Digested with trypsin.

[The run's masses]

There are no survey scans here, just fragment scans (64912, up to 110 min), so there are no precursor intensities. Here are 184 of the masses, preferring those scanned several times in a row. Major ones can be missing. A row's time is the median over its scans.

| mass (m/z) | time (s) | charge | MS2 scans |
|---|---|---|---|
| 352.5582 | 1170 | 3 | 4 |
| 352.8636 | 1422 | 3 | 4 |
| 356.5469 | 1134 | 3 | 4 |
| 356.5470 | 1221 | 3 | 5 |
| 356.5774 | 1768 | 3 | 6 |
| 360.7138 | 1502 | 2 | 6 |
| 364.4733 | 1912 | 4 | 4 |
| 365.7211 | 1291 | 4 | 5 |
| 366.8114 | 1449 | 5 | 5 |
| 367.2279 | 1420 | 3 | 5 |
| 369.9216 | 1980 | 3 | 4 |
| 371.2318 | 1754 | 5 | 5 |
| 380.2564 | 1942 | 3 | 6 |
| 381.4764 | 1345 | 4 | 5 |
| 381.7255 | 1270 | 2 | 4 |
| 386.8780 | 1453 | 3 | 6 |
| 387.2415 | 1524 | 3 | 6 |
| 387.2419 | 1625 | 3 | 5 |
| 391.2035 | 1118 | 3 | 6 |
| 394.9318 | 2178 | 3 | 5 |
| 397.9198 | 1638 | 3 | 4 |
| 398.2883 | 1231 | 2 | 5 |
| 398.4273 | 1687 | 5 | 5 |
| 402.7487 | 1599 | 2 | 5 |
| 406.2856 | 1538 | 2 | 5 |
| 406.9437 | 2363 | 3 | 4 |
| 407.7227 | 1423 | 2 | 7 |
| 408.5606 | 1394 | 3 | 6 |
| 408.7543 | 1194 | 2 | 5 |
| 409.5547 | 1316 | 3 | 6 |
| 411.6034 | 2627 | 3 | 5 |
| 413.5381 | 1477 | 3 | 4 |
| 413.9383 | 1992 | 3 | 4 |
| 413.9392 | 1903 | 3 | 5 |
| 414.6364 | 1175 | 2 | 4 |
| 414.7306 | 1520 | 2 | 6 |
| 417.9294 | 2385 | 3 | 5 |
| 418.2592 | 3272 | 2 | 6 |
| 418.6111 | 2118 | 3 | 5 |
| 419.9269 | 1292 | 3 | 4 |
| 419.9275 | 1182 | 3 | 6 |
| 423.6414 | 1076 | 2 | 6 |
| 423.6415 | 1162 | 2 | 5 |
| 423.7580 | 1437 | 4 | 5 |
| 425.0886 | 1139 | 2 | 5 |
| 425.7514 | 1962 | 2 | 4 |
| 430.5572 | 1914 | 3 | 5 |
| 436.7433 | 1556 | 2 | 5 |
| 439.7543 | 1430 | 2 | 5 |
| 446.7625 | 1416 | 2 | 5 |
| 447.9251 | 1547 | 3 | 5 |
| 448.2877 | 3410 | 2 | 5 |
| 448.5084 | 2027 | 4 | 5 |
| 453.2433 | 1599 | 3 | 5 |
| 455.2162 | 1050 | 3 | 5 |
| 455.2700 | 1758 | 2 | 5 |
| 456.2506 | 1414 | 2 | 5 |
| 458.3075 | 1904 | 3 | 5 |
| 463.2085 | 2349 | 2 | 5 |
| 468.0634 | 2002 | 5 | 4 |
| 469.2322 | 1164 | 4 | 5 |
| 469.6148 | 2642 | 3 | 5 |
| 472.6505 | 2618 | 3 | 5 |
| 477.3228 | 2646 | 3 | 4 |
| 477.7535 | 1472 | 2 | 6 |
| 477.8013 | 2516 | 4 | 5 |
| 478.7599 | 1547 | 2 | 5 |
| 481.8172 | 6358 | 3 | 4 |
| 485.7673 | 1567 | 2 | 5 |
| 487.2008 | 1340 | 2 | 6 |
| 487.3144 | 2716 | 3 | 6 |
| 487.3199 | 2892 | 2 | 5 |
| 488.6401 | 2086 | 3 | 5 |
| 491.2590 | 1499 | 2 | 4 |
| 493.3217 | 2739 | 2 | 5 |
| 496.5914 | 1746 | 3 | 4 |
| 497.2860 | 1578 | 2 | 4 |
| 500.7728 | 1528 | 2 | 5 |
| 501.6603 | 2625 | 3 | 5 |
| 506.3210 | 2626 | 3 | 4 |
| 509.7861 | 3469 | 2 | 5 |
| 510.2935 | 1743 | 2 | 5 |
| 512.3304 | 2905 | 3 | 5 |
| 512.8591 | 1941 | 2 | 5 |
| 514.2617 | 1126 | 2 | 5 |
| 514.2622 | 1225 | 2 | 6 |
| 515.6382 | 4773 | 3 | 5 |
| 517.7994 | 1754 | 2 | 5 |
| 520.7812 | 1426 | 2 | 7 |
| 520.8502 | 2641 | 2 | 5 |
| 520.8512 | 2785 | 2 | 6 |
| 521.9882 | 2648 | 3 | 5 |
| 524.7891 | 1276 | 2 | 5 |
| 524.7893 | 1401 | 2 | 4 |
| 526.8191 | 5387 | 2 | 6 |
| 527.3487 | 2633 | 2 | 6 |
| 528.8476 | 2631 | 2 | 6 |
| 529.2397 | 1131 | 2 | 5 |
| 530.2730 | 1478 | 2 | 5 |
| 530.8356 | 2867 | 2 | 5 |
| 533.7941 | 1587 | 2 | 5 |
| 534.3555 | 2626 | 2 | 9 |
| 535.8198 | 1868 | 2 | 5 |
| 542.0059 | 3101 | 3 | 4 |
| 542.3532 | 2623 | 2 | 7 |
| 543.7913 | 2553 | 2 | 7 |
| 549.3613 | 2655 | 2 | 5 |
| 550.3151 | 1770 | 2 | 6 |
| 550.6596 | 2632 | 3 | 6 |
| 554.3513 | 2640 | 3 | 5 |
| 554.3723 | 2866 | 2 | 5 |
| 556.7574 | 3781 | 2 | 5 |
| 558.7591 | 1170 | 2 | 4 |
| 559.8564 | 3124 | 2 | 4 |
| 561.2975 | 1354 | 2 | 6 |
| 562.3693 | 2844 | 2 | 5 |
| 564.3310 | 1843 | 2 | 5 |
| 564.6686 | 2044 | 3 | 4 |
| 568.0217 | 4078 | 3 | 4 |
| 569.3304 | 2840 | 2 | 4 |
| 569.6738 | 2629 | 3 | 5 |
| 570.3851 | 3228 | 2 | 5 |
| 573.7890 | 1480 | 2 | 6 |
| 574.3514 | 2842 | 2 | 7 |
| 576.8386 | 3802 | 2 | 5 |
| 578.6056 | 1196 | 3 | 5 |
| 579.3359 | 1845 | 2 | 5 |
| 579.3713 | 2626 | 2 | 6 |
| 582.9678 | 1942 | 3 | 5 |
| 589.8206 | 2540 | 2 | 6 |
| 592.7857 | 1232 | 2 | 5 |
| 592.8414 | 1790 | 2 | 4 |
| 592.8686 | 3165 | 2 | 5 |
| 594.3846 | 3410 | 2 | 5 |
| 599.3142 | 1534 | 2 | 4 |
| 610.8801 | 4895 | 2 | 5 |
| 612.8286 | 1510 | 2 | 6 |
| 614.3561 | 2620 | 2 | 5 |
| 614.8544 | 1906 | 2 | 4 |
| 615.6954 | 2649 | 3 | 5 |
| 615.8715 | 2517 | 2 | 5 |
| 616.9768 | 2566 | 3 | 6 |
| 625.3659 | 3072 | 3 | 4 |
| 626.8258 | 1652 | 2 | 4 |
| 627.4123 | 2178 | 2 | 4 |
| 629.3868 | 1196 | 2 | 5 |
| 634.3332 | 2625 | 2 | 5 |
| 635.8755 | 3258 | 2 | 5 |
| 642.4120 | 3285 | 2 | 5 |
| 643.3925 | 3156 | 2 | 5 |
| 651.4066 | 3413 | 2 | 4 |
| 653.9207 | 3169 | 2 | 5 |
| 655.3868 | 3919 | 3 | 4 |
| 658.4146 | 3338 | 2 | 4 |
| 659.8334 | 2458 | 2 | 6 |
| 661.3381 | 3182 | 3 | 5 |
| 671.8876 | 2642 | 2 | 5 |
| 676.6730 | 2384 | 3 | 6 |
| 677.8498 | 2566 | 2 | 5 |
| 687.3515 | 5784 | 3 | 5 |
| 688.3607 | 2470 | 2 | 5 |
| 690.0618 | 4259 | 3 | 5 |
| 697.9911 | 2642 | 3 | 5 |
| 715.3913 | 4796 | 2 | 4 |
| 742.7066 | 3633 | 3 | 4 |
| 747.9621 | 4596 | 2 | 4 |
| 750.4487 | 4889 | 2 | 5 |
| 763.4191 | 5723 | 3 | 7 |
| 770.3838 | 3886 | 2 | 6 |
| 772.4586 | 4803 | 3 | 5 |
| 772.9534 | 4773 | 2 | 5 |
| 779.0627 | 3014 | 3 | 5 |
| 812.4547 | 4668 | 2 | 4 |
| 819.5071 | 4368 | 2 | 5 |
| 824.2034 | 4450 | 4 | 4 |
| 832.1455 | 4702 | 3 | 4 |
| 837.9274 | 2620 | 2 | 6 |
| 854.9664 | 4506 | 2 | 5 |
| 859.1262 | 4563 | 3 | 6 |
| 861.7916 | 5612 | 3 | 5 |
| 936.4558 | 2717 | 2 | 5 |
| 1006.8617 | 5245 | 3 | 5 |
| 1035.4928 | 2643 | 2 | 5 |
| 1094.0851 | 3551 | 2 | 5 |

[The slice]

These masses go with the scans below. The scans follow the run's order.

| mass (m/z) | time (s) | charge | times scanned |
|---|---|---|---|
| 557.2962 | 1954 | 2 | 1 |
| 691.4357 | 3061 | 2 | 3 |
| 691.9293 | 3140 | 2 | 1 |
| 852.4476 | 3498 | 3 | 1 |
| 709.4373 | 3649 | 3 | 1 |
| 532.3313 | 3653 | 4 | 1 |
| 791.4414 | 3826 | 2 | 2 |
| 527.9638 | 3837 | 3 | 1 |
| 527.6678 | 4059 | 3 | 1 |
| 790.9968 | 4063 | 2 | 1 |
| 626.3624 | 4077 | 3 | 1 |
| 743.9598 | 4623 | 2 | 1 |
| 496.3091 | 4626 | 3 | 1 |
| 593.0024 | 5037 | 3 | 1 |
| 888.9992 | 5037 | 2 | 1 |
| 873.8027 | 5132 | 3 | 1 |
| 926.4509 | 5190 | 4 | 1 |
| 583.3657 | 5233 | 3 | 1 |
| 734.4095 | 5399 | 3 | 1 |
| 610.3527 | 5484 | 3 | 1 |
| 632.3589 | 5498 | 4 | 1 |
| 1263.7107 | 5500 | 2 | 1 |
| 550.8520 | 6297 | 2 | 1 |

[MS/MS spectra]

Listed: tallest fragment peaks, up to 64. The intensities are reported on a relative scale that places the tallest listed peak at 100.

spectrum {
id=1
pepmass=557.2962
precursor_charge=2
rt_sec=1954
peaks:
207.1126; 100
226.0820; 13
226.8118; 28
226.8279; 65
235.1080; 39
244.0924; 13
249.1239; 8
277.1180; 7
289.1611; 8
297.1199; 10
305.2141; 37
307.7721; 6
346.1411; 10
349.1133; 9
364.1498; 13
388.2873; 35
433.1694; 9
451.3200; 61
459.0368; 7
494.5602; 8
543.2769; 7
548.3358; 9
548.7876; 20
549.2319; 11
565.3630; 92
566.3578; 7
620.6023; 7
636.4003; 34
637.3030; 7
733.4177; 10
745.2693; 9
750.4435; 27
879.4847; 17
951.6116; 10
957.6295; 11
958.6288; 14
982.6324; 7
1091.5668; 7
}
Peptide call: SFENANK[TMTpro]
Match confidence: almost certain
Other candidates: none found
Annotation:
207.1126,a2
226.0820,internal EN-H2O
235.1080,b2
244.0924,internal EN
249.1239,internal FE-CO
277.1180,internal FE
305.2141,intact tag
346.1411,b3-H2O
364.1498,b3
451.3200,y1
548.3358,y2-NH3
548.7876,precursor-NH3²⁺
549.2319,b5
565.3630,y2
636.4003,y3
733.4177,y4-NH3
750.4435,y4
879.4847,y5

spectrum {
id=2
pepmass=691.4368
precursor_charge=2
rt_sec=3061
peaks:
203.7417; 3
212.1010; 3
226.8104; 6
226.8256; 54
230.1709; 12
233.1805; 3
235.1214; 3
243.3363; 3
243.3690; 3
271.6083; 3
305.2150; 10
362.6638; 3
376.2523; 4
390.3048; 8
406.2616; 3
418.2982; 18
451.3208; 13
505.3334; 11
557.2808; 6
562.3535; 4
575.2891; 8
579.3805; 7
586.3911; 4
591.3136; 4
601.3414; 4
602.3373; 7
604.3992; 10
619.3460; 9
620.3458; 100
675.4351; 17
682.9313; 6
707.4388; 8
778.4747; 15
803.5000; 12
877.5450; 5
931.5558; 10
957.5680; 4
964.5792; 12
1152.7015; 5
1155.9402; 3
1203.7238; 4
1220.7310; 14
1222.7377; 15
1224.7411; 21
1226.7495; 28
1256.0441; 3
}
Peptide call: [TMTpro]-LSVAQQK[TMTpro]
Match confidence: almost certain
Other candidates: none found
Annotation:
305.2150,intact tag
390.3048,a1
418.2982,b1
451.3208,y1
505.3334,b2
562.3535,y2-NH3
579.3805,y2
586.3911,b3-H2O
604.3992,b3
675.4351,b4
682.9313,precursor-NH3²⁺
707.4388,y3
778.4747,y4
803.5000,b5
877.5450,y5
931.5558,b6
964.5792,y6

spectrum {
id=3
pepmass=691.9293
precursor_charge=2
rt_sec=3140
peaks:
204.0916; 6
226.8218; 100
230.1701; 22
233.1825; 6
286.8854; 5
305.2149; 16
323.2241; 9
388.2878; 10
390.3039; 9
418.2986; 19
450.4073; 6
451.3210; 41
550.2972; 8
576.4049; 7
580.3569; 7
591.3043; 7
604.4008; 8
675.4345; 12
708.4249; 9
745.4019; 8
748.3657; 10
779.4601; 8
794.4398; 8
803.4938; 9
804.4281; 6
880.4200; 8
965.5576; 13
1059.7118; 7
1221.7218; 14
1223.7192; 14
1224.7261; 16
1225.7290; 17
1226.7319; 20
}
Relative to scan 2, this peptide measures about 0.99 Da heavier. Shared peaks include that scan's b1, b3, b4, b5 and y1. Shifted by that mass: that scan's y2 to 580.3569, y3 to 708.4249, y4 to 779.4601, y6 to 965.5576.
Peptide call: [TMTpro]-LSVAQQ[Deamidated]K[TMTpro]
Match confidence: almost certain
Other candidates: none found
Annotation:
305.2149,intact tag
390.3039,a1
418.2986,b1
451.3210,y1
576.4049,a3
580.3569,y2
604.4008,b3
675.4345,b4
708.4249,y3
779.4601,y4
803.4938,b5
965.5576,y6

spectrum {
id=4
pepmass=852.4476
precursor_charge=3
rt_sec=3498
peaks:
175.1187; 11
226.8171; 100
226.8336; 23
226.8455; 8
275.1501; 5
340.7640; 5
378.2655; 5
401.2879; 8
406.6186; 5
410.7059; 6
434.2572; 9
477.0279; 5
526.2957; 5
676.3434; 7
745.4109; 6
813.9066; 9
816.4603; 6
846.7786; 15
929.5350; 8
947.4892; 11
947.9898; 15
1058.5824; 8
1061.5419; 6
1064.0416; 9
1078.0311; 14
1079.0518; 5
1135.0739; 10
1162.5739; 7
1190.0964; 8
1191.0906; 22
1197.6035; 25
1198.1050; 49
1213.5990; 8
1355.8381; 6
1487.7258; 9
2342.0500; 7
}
Peptide call: [TMTpro]-EVEHLRGENEELASAGEIIR
Match confidence: highly likely
Other candidates: none found
Annotation:
175.1187,y1
401.2879,y3
434.2572,b1
526.2957,b6-NH3²⁺
676.3434,b9-NH3²⁺
745.4109,y7
813.9066,b11²⁺
816.4603,y8
846.7786,precursor-NH3³⁺
929.5350,y9
947.4892,y17²⁺
947.9898,y17²⁺ iso1
1058.5824,y10
1061.5419,y19²⁺
1078.0311,b17²⁺
1487.7258,y14

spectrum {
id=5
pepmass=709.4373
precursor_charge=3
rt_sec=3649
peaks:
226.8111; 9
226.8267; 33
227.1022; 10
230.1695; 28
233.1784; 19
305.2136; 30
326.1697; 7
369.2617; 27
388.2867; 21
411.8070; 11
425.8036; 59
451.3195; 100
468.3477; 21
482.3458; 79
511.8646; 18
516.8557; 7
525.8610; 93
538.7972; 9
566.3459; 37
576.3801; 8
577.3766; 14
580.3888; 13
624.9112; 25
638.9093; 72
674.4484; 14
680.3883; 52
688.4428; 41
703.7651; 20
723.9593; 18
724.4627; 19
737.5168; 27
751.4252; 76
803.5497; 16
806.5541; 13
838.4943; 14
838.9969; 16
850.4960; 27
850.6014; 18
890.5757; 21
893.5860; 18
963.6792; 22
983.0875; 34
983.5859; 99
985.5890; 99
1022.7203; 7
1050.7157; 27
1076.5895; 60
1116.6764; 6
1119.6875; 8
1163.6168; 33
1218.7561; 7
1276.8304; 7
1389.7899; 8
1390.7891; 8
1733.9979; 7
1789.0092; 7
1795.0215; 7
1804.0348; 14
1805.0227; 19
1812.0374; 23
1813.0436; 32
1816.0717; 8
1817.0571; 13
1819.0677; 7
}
Peptide call: [TMTpro]-K[TMTpro]LLSPEVANDK[TMTpro]
Match confidence: almost certain
Other candidates: none found
Annotation:
227.1022,internal PE
305.2136,intact tag
326.1697,internal PEV
369.2617,b1²⁺
425.8036,b2²⁺
451.3195,y1
482.3458,b3²⁺
516.8557,b4-H2O²⁺
525.8610,b4²⁺
538.7972,y7²⁺
566.3459,y2
638.9093,b6²⁺
680.3883,y3
688.4428,b7²⁺
703.7651,precursor-NH3³⁺
723.9593,b8²⁺
724.4627,b8²⁺ iso1
737.5168,b1
751.4252,y4
838.4943,b10²⁺
838.9969,b10²⁺ iso1
850.4960,y5
850.6014,b2
963.6792,b3
1022.7203,a4
1050.7157,b4
1076.5895,y7
1163.6168,y8
1389.7899,y10
1390.7891,y10 iso1

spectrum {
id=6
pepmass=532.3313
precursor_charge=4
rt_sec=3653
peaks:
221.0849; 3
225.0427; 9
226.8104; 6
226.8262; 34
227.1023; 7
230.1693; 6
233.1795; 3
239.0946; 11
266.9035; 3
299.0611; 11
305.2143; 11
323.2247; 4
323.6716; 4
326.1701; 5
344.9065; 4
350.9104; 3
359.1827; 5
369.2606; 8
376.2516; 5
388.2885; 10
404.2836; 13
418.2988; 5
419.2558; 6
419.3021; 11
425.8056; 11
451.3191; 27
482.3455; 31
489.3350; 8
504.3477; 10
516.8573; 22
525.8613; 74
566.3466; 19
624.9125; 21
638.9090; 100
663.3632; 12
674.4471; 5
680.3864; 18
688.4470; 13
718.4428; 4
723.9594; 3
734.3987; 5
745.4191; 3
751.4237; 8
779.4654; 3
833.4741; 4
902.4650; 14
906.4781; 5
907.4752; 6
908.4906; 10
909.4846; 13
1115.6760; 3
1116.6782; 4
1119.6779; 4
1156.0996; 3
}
Same neutral mass as scan 5, at another charge and at about the same time. Recurring here: that scan's b4²⁺, b6²⁺, b7²⁺, b8²⁺, y1, y2, y3 and y4.
Peptide call: [TMTpro]-K[TMTpro]LLSPEVANDK[TMTpro]
Match confidence: almost certain
Other candidates: none found
Annotation:
227.1023,internal PE
305.2143,intact tag
326.1701,internal PEV
369.2606,b1²⁺
425.8056,b2²⁺
451.3191,y1
482.3455,b3²⁺
516.8573,b4-H2O²⁺
525.8613,b4²⁺
566.3466,y2
638.9090,b6²⁺
663.3632,y3-NH3
680.3864,y3
688.4470,b7²⁺
723.9594,b8²⁺
734.3987,y4-NH3
751.4237,y4
833.4741,y5-NH3

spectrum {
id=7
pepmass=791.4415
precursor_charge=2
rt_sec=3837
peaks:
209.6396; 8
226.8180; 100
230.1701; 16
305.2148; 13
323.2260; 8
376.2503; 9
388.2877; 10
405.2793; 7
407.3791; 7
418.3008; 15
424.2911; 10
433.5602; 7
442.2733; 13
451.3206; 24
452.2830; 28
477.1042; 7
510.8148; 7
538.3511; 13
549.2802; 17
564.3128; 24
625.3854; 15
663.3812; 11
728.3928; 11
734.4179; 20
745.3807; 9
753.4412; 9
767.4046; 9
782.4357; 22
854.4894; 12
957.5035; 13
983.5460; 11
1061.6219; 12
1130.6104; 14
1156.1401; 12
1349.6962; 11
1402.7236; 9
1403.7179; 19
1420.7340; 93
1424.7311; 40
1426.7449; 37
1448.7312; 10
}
Peptide call: [TMTpro]-FFETQSSK[TMTpro]
Match confidence: almost certain
Other candidates: none found
Annotation:
305.2148,intact tag
424.2911,a1
451.3206,y1
452.2830,b1
538.3511,y2
625.3854,y3
728.3928,b3
753.4412,y4
782.4357,precursor-H2O²⁺
854.4894,y5
957.5035,b5
983.5460,y6
1130.6104,y7

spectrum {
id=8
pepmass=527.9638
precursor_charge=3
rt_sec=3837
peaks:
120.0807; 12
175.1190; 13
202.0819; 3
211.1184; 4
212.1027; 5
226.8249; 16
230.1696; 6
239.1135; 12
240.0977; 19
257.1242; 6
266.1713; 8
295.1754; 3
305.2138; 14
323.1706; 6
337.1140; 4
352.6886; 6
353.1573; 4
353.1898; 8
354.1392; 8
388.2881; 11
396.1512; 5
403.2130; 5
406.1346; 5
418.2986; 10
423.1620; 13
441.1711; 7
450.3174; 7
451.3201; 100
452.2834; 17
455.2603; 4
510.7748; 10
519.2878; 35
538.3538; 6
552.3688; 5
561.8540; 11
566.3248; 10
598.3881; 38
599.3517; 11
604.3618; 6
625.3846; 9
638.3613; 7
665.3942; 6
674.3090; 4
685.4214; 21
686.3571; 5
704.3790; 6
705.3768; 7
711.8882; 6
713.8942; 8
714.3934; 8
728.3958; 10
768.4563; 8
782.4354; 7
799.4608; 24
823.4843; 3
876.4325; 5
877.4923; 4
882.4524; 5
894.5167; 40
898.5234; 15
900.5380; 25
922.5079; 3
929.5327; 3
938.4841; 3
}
Same neutral mass as scan 7, in a different charge state and at about the same time. The peaks in common include that scan's b1, b3, y1, y2 and y3.
Peptide call: [TMTpro]-FFETQSSK[TMTpro]
Match confidence: almost certain
Other candidates: none found
Annotation:
120.0807,imm. F
305.2138,intact tag
451.3201,y1
452.2834,b1
538.3538,y2
599.3517,b2
625.3846,y3
728.3958,b3

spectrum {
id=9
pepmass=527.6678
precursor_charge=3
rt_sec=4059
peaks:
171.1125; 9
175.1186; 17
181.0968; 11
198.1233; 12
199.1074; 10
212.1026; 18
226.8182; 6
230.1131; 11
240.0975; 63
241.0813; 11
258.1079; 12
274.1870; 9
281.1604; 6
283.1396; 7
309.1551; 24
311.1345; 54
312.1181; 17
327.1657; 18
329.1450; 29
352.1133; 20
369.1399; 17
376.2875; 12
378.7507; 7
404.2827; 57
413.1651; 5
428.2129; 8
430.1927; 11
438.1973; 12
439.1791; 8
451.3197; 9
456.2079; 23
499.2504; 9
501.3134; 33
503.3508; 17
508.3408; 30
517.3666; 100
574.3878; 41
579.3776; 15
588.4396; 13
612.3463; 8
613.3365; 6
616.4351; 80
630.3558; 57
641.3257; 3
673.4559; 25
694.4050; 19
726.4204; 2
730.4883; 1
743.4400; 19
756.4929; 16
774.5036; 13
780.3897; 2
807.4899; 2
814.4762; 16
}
Peptide call: [TMTpro]-VVAVTIDAGK[TMTpro]
Match confidence: almost certain
Other candidates: none found
Annotation:
376.2875,a1
404.2827,b1
451.3197,y1
503.3508,b2
508.3408,y2
574.3878,b3
579.3776,y3
673.4559,b4
694.4050,y4
756.4929,b5-H2O
774.5036,b5
807.4899,y5

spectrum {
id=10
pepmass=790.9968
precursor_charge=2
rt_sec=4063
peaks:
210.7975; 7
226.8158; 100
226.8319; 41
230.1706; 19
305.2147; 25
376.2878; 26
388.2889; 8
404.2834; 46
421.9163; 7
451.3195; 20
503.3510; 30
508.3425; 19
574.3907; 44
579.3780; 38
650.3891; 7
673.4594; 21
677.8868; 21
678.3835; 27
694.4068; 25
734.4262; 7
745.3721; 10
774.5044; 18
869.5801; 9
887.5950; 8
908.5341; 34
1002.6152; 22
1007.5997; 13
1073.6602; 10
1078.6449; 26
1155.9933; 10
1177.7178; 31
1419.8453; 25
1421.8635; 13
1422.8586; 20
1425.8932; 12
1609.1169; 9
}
The same neutral mass as scan 9, in a different charge state and at about the same time. The peaks in common include scan 9's b2, b3, b4, b5, y1, y2, y3 and y4.
Peptide call: [TMTpro]-VVAVTIDAGK[TMTpro]
Match confidence: almost certain
Other candidates: none found
Annotation:
305.2147,intact tag
376.2878,a1
404.2834,b1
451.3195,y1
503.3510,b2
508.3425,y2
574.3907,b3
579.3780,y3
673.4594,b4
694.4068,y4
774.5044,b5
869.5801,b6-H2O
887.5950,b6
908.5341,y6
1002.6152,b7
1007.5997,y7
1073.6602,b8
1078.6449,y8
1177.7178,y9

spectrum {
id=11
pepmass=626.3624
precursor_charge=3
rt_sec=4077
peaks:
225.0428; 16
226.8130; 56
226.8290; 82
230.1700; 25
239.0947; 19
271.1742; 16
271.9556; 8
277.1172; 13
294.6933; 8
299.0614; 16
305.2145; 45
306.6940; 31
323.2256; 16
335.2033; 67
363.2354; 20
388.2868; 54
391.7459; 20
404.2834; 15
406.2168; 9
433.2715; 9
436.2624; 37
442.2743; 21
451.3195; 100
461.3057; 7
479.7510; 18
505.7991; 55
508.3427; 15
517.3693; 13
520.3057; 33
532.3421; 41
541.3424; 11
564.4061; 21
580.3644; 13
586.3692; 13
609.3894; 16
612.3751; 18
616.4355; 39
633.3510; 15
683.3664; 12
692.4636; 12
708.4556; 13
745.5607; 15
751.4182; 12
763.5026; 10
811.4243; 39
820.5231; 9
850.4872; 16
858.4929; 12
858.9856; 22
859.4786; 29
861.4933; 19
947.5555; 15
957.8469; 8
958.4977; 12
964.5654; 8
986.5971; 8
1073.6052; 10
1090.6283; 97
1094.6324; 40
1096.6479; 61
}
Peptide call: [TMTpro]-TNYQFVGAQLK[TMTpro]
Match confidence: almost certain
Other candidates: none found
Annotation:
305.2145,intact tag
451.3195,y1
520.3057,b2
564.4061,y2
683.3664,b3
692.4636,y3
763.5026,y4
811.4243,b4
820.5231,y5
958.4977,b5

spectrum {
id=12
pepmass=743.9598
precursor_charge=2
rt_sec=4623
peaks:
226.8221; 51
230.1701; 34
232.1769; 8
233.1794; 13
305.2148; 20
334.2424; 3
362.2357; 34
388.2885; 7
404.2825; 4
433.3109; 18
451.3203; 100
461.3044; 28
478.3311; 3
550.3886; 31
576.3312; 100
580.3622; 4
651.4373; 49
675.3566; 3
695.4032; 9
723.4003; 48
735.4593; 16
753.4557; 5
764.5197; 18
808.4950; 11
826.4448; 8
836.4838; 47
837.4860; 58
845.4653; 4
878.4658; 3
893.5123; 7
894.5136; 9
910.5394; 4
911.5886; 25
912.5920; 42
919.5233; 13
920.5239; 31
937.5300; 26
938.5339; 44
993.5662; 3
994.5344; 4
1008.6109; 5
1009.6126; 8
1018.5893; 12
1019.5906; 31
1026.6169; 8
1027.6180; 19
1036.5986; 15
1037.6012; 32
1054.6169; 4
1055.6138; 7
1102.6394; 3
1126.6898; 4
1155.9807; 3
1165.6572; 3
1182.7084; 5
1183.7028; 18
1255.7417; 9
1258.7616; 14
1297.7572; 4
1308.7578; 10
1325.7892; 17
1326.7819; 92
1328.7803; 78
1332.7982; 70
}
Peptide call: [TMTpro]-GVDFLTVK[TMTpro]
Match confidence: almost certain
Other candidates: none found
Annotation:
305.2148,intact tag
334.2424,a1
362.2357,b1
433.3109,a2
451.3203,y1
461.3044,b2
550.3886,y2
576.3312,b3
651.4373,y3
695.4032,a4
723.4003,b4
764.5197,y4
836.4838,b5
911.5886,y5
919.5233,b6-H2O
937.5300,b6
1008.6109,y6-H2O
1018.5893,b7-H2O
1026.6169,y6
1036.5986,b7

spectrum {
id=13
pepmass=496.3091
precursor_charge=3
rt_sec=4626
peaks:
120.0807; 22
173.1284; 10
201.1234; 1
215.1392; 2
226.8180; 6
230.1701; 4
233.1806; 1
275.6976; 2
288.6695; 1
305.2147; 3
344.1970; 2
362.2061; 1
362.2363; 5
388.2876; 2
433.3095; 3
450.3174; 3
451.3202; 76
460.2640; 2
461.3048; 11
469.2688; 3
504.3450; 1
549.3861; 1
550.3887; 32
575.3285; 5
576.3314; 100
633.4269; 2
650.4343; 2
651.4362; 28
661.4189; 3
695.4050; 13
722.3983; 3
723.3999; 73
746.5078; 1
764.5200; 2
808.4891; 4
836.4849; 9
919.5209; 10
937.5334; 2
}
Same neutral mass as scan 12, in a different charge state and at about the same time. Shared peaks include scan 12's b3, b4, b5, b6, y1, y2, y3 and y4.
Peptide call: [TMTpro]-GVDFLTVK[TMTpro]
Match confidence: almost certain
Other candidates: none found
Annotation:
120.0807,imm. F
173.1284,internal TV-CO
201.1234,internal TV
215.1392,internal LT
275.6976,y2²⁺
305.2147,intact tag
344.1970,internal FLT-H2O
362.2061,internal FLT
362.2363,b1
433.3095,a2
451.3202,y1
461.3048,b2
550.3887,y2
576.3314,b3
633.4269,y3-H2O
651.4362,y3
695.4050,a4
723.3999,b4
746.5078,y4-H2O
764.5200,y4
808.4891,a5
836.4849,b5
919.5209,b6-H2O
937.5334,b6

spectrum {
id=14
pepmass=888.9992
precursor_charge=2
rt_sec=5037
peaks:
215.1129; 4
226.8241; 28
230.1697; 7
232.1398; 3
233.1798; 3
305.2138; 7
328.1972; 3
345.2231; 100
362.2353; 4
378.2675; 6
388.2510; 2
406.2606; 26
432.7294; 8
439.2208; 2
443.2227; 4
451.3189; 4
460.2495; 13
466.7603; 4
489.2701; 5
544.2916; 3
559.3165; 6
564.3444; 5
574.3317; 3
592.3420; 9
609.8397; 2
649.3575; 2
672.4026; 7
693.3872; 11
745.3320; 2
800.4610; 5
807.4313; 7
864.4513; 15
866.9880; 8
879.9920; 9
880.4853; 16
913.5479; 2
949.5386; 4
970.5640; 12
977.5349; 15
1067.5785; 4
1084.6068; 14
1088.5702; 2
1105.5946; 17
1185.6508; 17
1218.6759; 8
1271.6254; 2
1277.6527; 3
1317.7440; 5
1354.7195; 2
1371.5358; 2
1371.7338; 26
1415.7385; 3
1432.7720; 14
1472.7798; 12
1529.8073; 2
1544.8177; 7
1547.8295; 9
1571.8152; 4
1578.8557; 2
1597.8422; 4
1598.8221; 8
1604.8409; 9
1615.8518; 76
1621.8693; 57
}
Peptide call: [TMTpro]-TWTNGLQLVDLGR
Match confidence: almost certain
Other candidates: none found
Annotation:
215.1129,y2-NH3
232.1398,y2
305.2138,intact tag
328.1972,y3-NH3
345.2231,y3
378.2675,a1
406.2606,b1
443.2227,y4-NH3
460.2495,y4
559.3165,y5
564.3444,a2
574.3317,b2-H2O
592.3420,b2
672.4026,y6
693.3872,b3
800.4610,y7
807.4313,b4
864.4513,b5
879.9920,precursor-H2O²⁺
880.4853,precursor-NH3²⁺
913.5479,y8
949.5386,a6
970.5640,y9
977.5349,b6
1067.5785,y10-NH3
1084.6068,y10
1088.5702,b7-NH3
1105.5946,b7
1185.6508,y11
1218.6759,b8
1317.7440,b9
1354.7195,y12-NH3
1371.7338,y12
1415.7385,b10-NH3
1432.7720,b10

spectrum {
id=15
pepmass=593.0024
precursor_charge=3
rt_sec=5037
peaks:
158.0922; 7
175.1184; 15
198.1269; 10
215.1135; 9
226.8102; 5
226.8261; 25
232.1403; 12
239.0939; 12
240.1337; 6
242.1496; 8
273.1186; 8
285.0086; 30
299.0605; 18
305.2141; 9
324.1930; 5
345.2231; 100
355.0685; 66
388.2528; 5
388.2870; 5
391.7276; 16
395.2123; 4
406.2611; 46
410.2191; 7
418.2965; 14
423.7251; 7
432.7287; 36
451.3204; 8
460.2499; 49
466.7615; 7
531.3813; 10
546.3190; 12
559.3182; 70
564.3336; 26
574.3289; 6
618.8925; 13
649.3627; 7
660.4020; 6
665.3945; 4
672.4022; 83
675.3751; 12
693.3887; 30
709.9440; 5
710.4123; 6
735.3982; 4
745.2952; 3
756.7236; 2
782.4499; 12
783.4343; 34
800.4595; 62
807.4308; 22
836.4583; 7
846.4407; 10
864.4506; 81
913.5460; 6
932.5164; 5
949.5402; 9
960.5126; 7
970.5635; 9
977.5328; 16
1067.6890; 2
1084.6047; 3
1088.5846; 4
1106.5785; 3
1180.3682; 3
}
Same neutral mass as scan 14, in a different charge state and at about the same time. The peaks in common include that scan's y3, y4, y5, y6, y7, y8, y9 and y10.
Peptide call: [TMTpro]-TWTNGLQLVDLGR
Match confidence: almost certain
Other candidates: none found
Annotation:
158.0922,y1-NH3
175.1184,y1
215.1135,y2-NH3
232.1403,y2
242.1496,internal LQ
273.1186,internal TNG
305.2141,intact tag
345.2231,y3
391.7276,y7-H2O²⁺
406.2611,b1
460.2499,y4
559.3182,y5
574.3289,b2-H2O
665.3945,a3
672.4022,y6
675.3751,b3-H2O
693.3887,b3
782.4499,y7-H2O
783.4343,y7-NH3
800.4595,y7
807.4308,b4
836.4583,a5
846.4407,b5-H2O
864.4506,b5
913.5460,y8
949.5402,a6
960.5126,b6-NH3
970.5635,y9
977.5328,b6
1084.6047,y10

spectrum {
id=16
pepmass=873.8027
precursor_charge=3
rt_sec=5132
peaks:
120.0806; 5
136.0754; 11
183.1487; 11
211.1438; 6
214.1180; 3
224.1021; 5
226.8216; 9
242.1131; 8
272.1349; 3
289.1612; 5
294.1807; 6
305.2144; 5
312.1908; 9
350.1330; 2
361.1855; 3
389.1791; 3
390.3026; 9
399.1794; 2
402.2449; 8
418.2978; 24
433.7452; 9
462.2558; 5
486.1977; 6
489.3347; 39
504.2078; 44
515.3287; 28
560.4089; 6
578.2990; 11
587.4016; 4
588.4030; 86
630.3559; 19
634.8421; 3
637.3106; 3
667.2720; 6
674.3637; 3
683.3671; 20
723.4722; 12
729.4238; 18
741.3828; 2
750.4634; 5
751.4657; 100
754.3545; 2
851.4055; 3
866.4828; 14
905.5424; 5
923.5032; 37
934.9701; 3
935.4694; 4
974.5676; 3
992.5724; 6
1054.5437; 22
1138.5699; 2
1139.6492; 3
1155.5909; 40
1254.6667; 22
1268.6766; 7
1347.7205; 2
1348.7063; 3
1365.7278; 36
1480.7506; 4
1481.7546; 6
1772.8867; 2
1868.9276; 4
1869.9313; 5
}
Peptide call: [TMTpro]-IAVYPGSFDPITMGHVDIINR
Match confidence: almost certain
Other candidates: none found
Annotation:
120.0806,imm. F
136.0754,imm. Y
183.1487,internal PI-CO
211.1438,internal PI
224.1021,internal PGS-H2O
242.1131,internal PGS
272.1349,y2-NH3
289.1612,y2
294.1807,internal PIT-H2O
305.2144,intact tag
312.1908,internal PIT
350.1330,internal SFD
389.1791,internal PGSF
390.3026,a1
402.2449,y3
418.2978,b1
433.7452,y7²⁺
462.2558,y8²⁺
489.3347,b2
504.2078,internal PGSFD
515.3287,y4
560.4089,a3
578.2990,y10²⁺
588.4030,b3
630.3559,y5
634.8421,y11²⁺
637.3106,internal PITMGH
674.3637,y12-H2O²⁺
683.3671,y12²⁺
723.4722,a4
729.4238,y6
751.4657,b4
866.4828,y7
905.5424,b6
923.5032,y8
934.9701,y17²⁺
935.4694,y17²⁺ iso1
974.5676,b7-H2O
992.5724,b7
1054.5437,y9
1138.5699,y10-NH3
1139.6492,b8
1155.5909,y10
1254.6667,b9
1268.6766,y11
1347.7205,y12-H2O
1348.7063,y12-NH3
1365.7278,y12
1480.7506,y13
1481.7546,y13 iso1
1868.9276,y17
1869.9313,y17 iso1

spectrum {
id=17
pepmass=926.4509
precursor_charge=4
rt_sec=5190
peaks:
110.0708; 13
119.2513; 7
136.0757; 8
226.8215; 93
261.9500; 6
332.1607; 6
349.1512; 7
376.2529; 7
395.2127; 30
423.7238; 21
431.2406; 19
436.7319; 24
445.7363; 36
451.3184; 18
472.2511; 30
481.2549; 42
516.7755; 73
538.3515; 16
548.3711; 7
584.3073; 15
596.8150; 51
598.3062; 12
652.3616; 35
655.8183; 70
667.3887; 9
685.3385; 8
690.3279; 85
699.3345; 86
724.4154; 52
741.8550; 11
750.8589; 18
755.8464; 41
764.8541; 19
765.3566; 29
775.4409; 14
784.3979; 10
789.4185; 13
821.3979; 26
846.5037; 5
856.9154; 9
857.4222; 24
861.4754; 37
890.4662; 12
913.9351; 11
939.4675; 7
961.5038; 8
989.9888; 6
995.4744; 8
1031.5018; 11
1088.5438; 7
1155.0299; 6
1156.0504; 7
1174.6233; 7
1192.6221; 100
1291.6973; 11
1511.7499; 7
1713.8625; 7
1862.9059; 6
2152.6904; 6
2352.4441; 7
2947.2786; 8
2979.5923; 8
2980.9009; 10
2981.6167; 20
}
Peptide call: [TMTpro]-AFEHTAAYDSMIANYFGSMVPAYHGESK[TMTpro]
Match confidence: almost certain
Other candidates: none found
Annotation:
110.0708,imm. H
136.0757,imm. Y
332.1607,internal SMI
349.1512,internal ANY
376.2529,b1
395.2127,b4²⁺
431.2406,y5²⁺
436.7319,b5-H2O²⁺
445.7363,b5²⁺
451.3184,y1
472.2511,b6-H2O²⁺
481.2549,b6²⁺
516.7755,b7²⁺
538.3515,y2
596.8150,y8²⁺
598.3062,b8²⁺
652.3616,b3
655.8183,b9²⁺
667.3887,y3
690.3279,b10-H2O²⁺
699.3345,b10²⁺
724.4154,y4
755.8464,b11-H2O²⁺
764.8541,b11²⁺
765.3566,b11²⁺ iso1
789.4185,b4
821.3979,b12²⁺
856.9154,b13²⁺
857.4222,y13²⁺
861.4754,y5
890.4662,b5
913.9351,b14²⁺
961.5038,b6
995.4744,b15²⁺
1031.5018,y16²⁺
1174.6233,y8-H2O
1192.6221,y8
1291.6973,y9
1713.8625,y13

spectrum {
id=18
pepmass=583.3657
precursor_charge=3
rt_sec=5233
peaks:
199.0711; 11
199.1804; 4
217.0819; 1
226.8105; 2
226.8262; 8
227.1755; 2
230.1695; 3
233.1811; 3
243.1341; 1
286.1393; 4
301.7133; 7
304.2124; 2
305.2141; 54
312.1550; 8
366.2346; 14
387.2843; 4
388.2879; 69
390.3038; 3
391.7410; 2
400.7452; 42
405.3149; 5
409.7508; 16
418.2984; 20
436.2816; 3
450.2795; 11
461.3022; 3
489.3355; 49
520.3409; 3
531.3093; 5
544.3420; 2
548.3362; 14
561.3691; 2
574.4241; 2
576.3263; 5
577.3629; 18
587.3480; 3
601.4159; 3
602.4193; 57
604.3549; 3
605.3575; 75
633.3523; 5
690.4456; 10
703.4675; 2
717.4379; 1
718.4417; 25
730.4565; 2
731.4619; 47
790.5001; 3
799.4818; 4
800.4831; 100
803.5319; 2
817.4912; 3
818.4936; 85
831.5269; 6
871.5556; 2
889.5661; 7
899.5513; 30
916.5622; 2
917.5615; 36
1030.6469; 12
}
Peptide call: [TMTpro]-IALESVLLGD[Dehydrated]K[TMTpro]
Match confidence: highly likely
Other candidates: none found
Annotation:
199.0711,internal ES-H2O
199.1804,internal LL-CO
217.0819,internal ES
227.1755,internal LL
243.1341,internal LE
305.2141,intact tag
390.3038,a1
418.2984,b1
489.3355,b2
531.3093,y2-NH3
548.3362,y2
574.4241,a3
577.3629,precursor-H2O³⁺
587.3480,y3-H2O
602.4193,b3
605.3575,y3
703.4675,a4
718.4417,y4
731.4619,b4
790.5001,a5
800.4831,b5-H2O
818.4936,b5
831.5269,y5
889.5661,a6
899.5513,b6-H2O
917.5615,b6
1030.6469,b7

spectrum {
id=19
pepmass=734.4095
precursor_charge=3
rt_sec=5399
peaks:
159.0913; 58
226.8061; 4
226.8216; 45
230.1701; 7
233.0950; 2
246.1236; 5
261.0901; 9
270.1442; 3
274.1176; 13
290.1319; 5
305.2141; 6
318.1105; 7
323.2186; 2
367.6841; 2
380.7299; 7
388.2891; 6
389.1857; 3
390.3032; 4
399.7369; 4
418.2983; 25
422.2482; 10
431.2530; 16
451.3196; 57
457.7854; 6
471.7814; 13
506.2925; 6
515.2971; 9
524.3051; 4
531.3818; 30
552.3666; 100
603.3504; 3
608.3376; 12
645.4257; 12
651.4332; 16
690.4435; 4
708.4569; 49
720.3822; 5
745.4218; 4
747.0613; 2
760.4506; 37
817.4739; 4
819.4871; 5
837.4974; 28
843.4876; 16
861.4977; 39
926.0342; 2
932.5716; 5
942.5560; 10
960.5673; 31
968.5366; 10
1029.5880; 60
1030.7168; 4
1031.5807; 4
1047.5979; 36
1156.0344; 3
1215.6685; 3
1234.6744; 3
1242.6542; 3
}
Peptide call: [TMTpro]-LINDTVSWMEGVTK[TMTpro]
Match confidence: almost certain
Other candidates: none found
Annotation:
159.0913,imm. W
233.0950,internal ME-CO
246.1236,internal SW-CO
261.0901,internal ME
274.1176,internal SW
305.2141,intact tag
318.1105,internal MEG
390.3032,a1
418.2983,b1
451.3196,y1
531.3818,b2
552.3666,y2
645.4257,b3
651.4332,y3
690.4435,y4-H2O
708.4569,y4
760.4506,b4
819.4871,y5-H2O
837.4974,y5
843.4876,b5-H2O
861.4977,b5
932.5716,a6
942.5560,b6-H2O
960.5673,b6
968.5366,y6
1029.5880,b7-H2O
1047.5979,b7
1215.6685,b8-H2O

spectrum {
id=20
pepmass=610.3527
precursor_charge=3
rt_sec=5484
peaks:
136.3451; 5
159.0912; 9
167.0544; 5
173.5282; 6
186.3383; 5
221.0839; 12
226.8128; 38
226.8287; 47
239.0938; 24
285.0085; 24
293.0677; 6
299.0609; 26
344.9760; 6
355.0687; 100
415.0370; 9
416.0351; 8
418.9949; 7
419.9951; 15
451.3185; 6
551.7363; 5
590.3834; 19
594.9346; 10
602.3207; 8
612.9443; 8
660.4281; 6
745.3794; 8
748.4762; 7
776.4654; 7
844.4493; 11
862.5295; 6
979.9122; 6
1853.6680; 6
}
Peptide call: no confident match

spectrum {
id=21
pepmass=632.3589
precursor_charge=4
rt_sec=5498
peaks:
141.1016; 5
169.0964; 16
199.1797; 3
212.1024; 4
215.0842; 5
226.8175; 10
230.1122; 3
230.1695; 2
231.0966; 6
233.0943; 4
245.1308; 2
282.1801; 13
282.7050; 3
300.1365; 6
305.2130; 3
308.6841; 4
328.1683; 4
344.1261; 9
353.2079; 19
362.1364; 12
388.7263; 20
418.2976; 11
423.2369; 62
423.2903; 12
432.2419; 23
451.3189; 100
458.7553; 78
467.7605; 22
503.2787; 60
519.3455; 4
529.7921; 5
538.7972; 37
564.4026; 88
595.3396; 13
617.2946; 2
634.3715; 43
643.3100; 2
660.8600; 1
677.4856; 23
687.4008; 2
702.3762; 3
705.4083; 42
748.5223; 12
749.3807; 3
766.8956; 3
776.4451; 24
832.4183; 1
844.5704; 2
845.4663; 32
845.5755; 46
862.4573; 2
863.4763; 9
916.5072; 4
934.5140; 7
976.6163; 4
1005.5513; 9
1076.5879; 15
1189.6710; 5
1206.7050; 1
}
Peptide call: [TMTpro]-ITDAASAAALMTEMPAIIK[TMTpro]
Match confidence: almost certain
Other candidates: none found
Annotation:
141.1016,internal PA-CO
169.0964,internal PA
212.1024,internal AAS-H2O
215.0842,internal MT-H2O
230.1122,internal AAS
231.0966,internal TE
233.0943,internal MT
245.1308,internal LM
282.1801,internal PAI
282.7050,y2²⁺
300.1365,internal MPA
305.2130,intact tag
344.1261,internal MTE-H2O
362.1364,internal MTE
418.2976,b1
423.2903,y5²⁺
451.3189,y1
519.3455,b2
564.4026,y2
595.3396,y8-NH3²⁺
634.3715,b3
660.8600,y9-NH3²⁺
677.4856,y3
687.4008,b4-H2O
705.4083,b4
748.5223,y4
776.4451,b5
845.4663,b6-H2O
845.5755,y5
863.4763,b6
916.5072,b7-H2O
934.5140,b7
976.6163,y6
1005.5513,b8
1076.5879,b9
1189.6710,b10
1206.7050,y8

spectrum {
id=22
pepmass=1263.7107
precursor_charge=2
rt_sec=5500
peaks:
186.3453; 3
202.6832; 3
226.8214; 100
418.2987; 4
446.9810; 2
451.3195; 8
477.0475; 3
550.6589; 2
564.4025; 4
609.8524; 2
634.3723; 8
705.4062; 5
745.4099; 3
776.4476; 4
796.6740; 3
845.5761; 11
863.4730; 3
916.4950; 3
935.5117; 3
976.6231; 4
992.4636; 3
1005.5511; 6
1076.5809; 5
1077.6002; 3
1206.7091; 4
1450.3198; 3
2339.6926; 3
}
The same neutral mass as scan 21, in a different charge state and at about the same time. Shared peaks include scan 21's b6, b8, b9, y1, y2, y5, y6 and y8.
Peptide call: [TMTpro]-ITDAASAAALMTEMPAIIK[TMTpro]
Match confidence: almost certain
Other candidates: none found
Annotation:
418.2987,b1
451.3195,y1
564.4025,y2
634.3723,b3
705.4062,b4
776.4476,b5
845.5761,y5
863.4730,b6
916.4950,b7-H2O
976.6231,y6
1005.5511,b8
1076.5809,b9
1206.7091,y8

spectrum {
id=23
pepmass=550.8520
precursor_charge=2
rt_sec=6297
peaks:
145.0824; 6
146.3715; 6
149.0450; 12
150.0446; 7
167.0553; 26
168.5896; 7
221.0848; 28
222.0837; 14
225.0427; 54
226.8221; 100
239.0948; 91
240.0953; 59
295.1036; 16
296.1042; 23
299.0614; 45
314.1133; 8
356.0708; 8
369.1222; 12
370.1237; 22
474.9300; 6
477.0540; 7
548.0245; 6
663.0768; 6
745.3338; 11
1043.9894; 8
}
Peptide call: unknown

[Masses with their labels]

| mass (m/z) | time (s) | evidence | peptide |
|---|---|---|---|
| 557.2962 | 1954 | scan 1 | SFENANK[TMTpro] |
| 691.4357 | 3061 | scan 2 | [TMTpro]-LSVAQQK[TMTpro] |
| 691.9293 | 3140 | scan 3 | [TMTpro]-LSVAQQ[Deamidated]K[TMTpro] |
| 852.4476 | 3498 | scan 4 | [TMTpro]-EVEHLRGENEELASAGEIIR |
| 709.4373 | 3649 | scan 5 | [TMTpro]-K[TMTpro]LLSPEVANDK[TMTpro] |
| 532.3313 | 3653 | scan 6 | [TMTpro]-K[TMTpro]LLSPEVANDK[TMTpro] |
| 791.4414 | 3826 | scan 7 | [TMTpro]-FFETQSSK[TMTpro] |
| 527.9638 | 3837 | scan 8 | [TMTpro]-FFETQSSK[TMTpro] |
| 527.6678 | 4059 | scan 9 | [TMTpro]-VVAVTIDAGK[TMTpro] |
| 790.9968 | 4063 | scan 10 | [TMTpro]-VVAVTIDAGK[TMTpro] |
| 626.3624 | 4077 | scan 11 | [TMTpro]-TNYQFVGAQLK[TMTpro] |
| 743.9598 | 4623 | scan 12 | [TMTpro]-GVDFLTVK[TMTpro] |
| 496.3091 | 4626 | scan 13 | [TMTpro]-GVDFLTVK[TMTpro] |
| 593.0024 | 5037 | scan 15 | [TMTpro]-TWTNGLQLVDLGR |
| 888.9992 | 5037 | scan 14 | [TMTpro]-TWTNGLQLVDLGR |
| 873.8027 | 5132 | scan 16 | [TMTpro]-IAVYPGSFDPITMGHVDIINR |
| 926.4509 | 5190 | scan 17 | [TMTpro]-AFEHTAAYDSMIANYFGSMVPAYHGESK[TMTpro] |
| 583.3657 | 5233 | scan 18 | [TMTpro]-IALESVLLGD[Dehydrated]K[TMTpro] |
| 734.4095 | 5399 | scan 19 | [TMTpro]-LINDTVSWMEGVTK[TMTpro] |
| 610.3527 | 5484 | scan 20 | unlabelled |
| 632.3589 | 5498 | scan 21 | [TMTpro]-ITDAASAAALMTEMPAIIK[TMTpro] |
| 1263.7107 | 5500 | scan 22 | [TMTpro]-ITDAASAAALMTEMPAIIK[TMTpro] |
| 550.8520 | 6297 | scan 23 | unlabelled |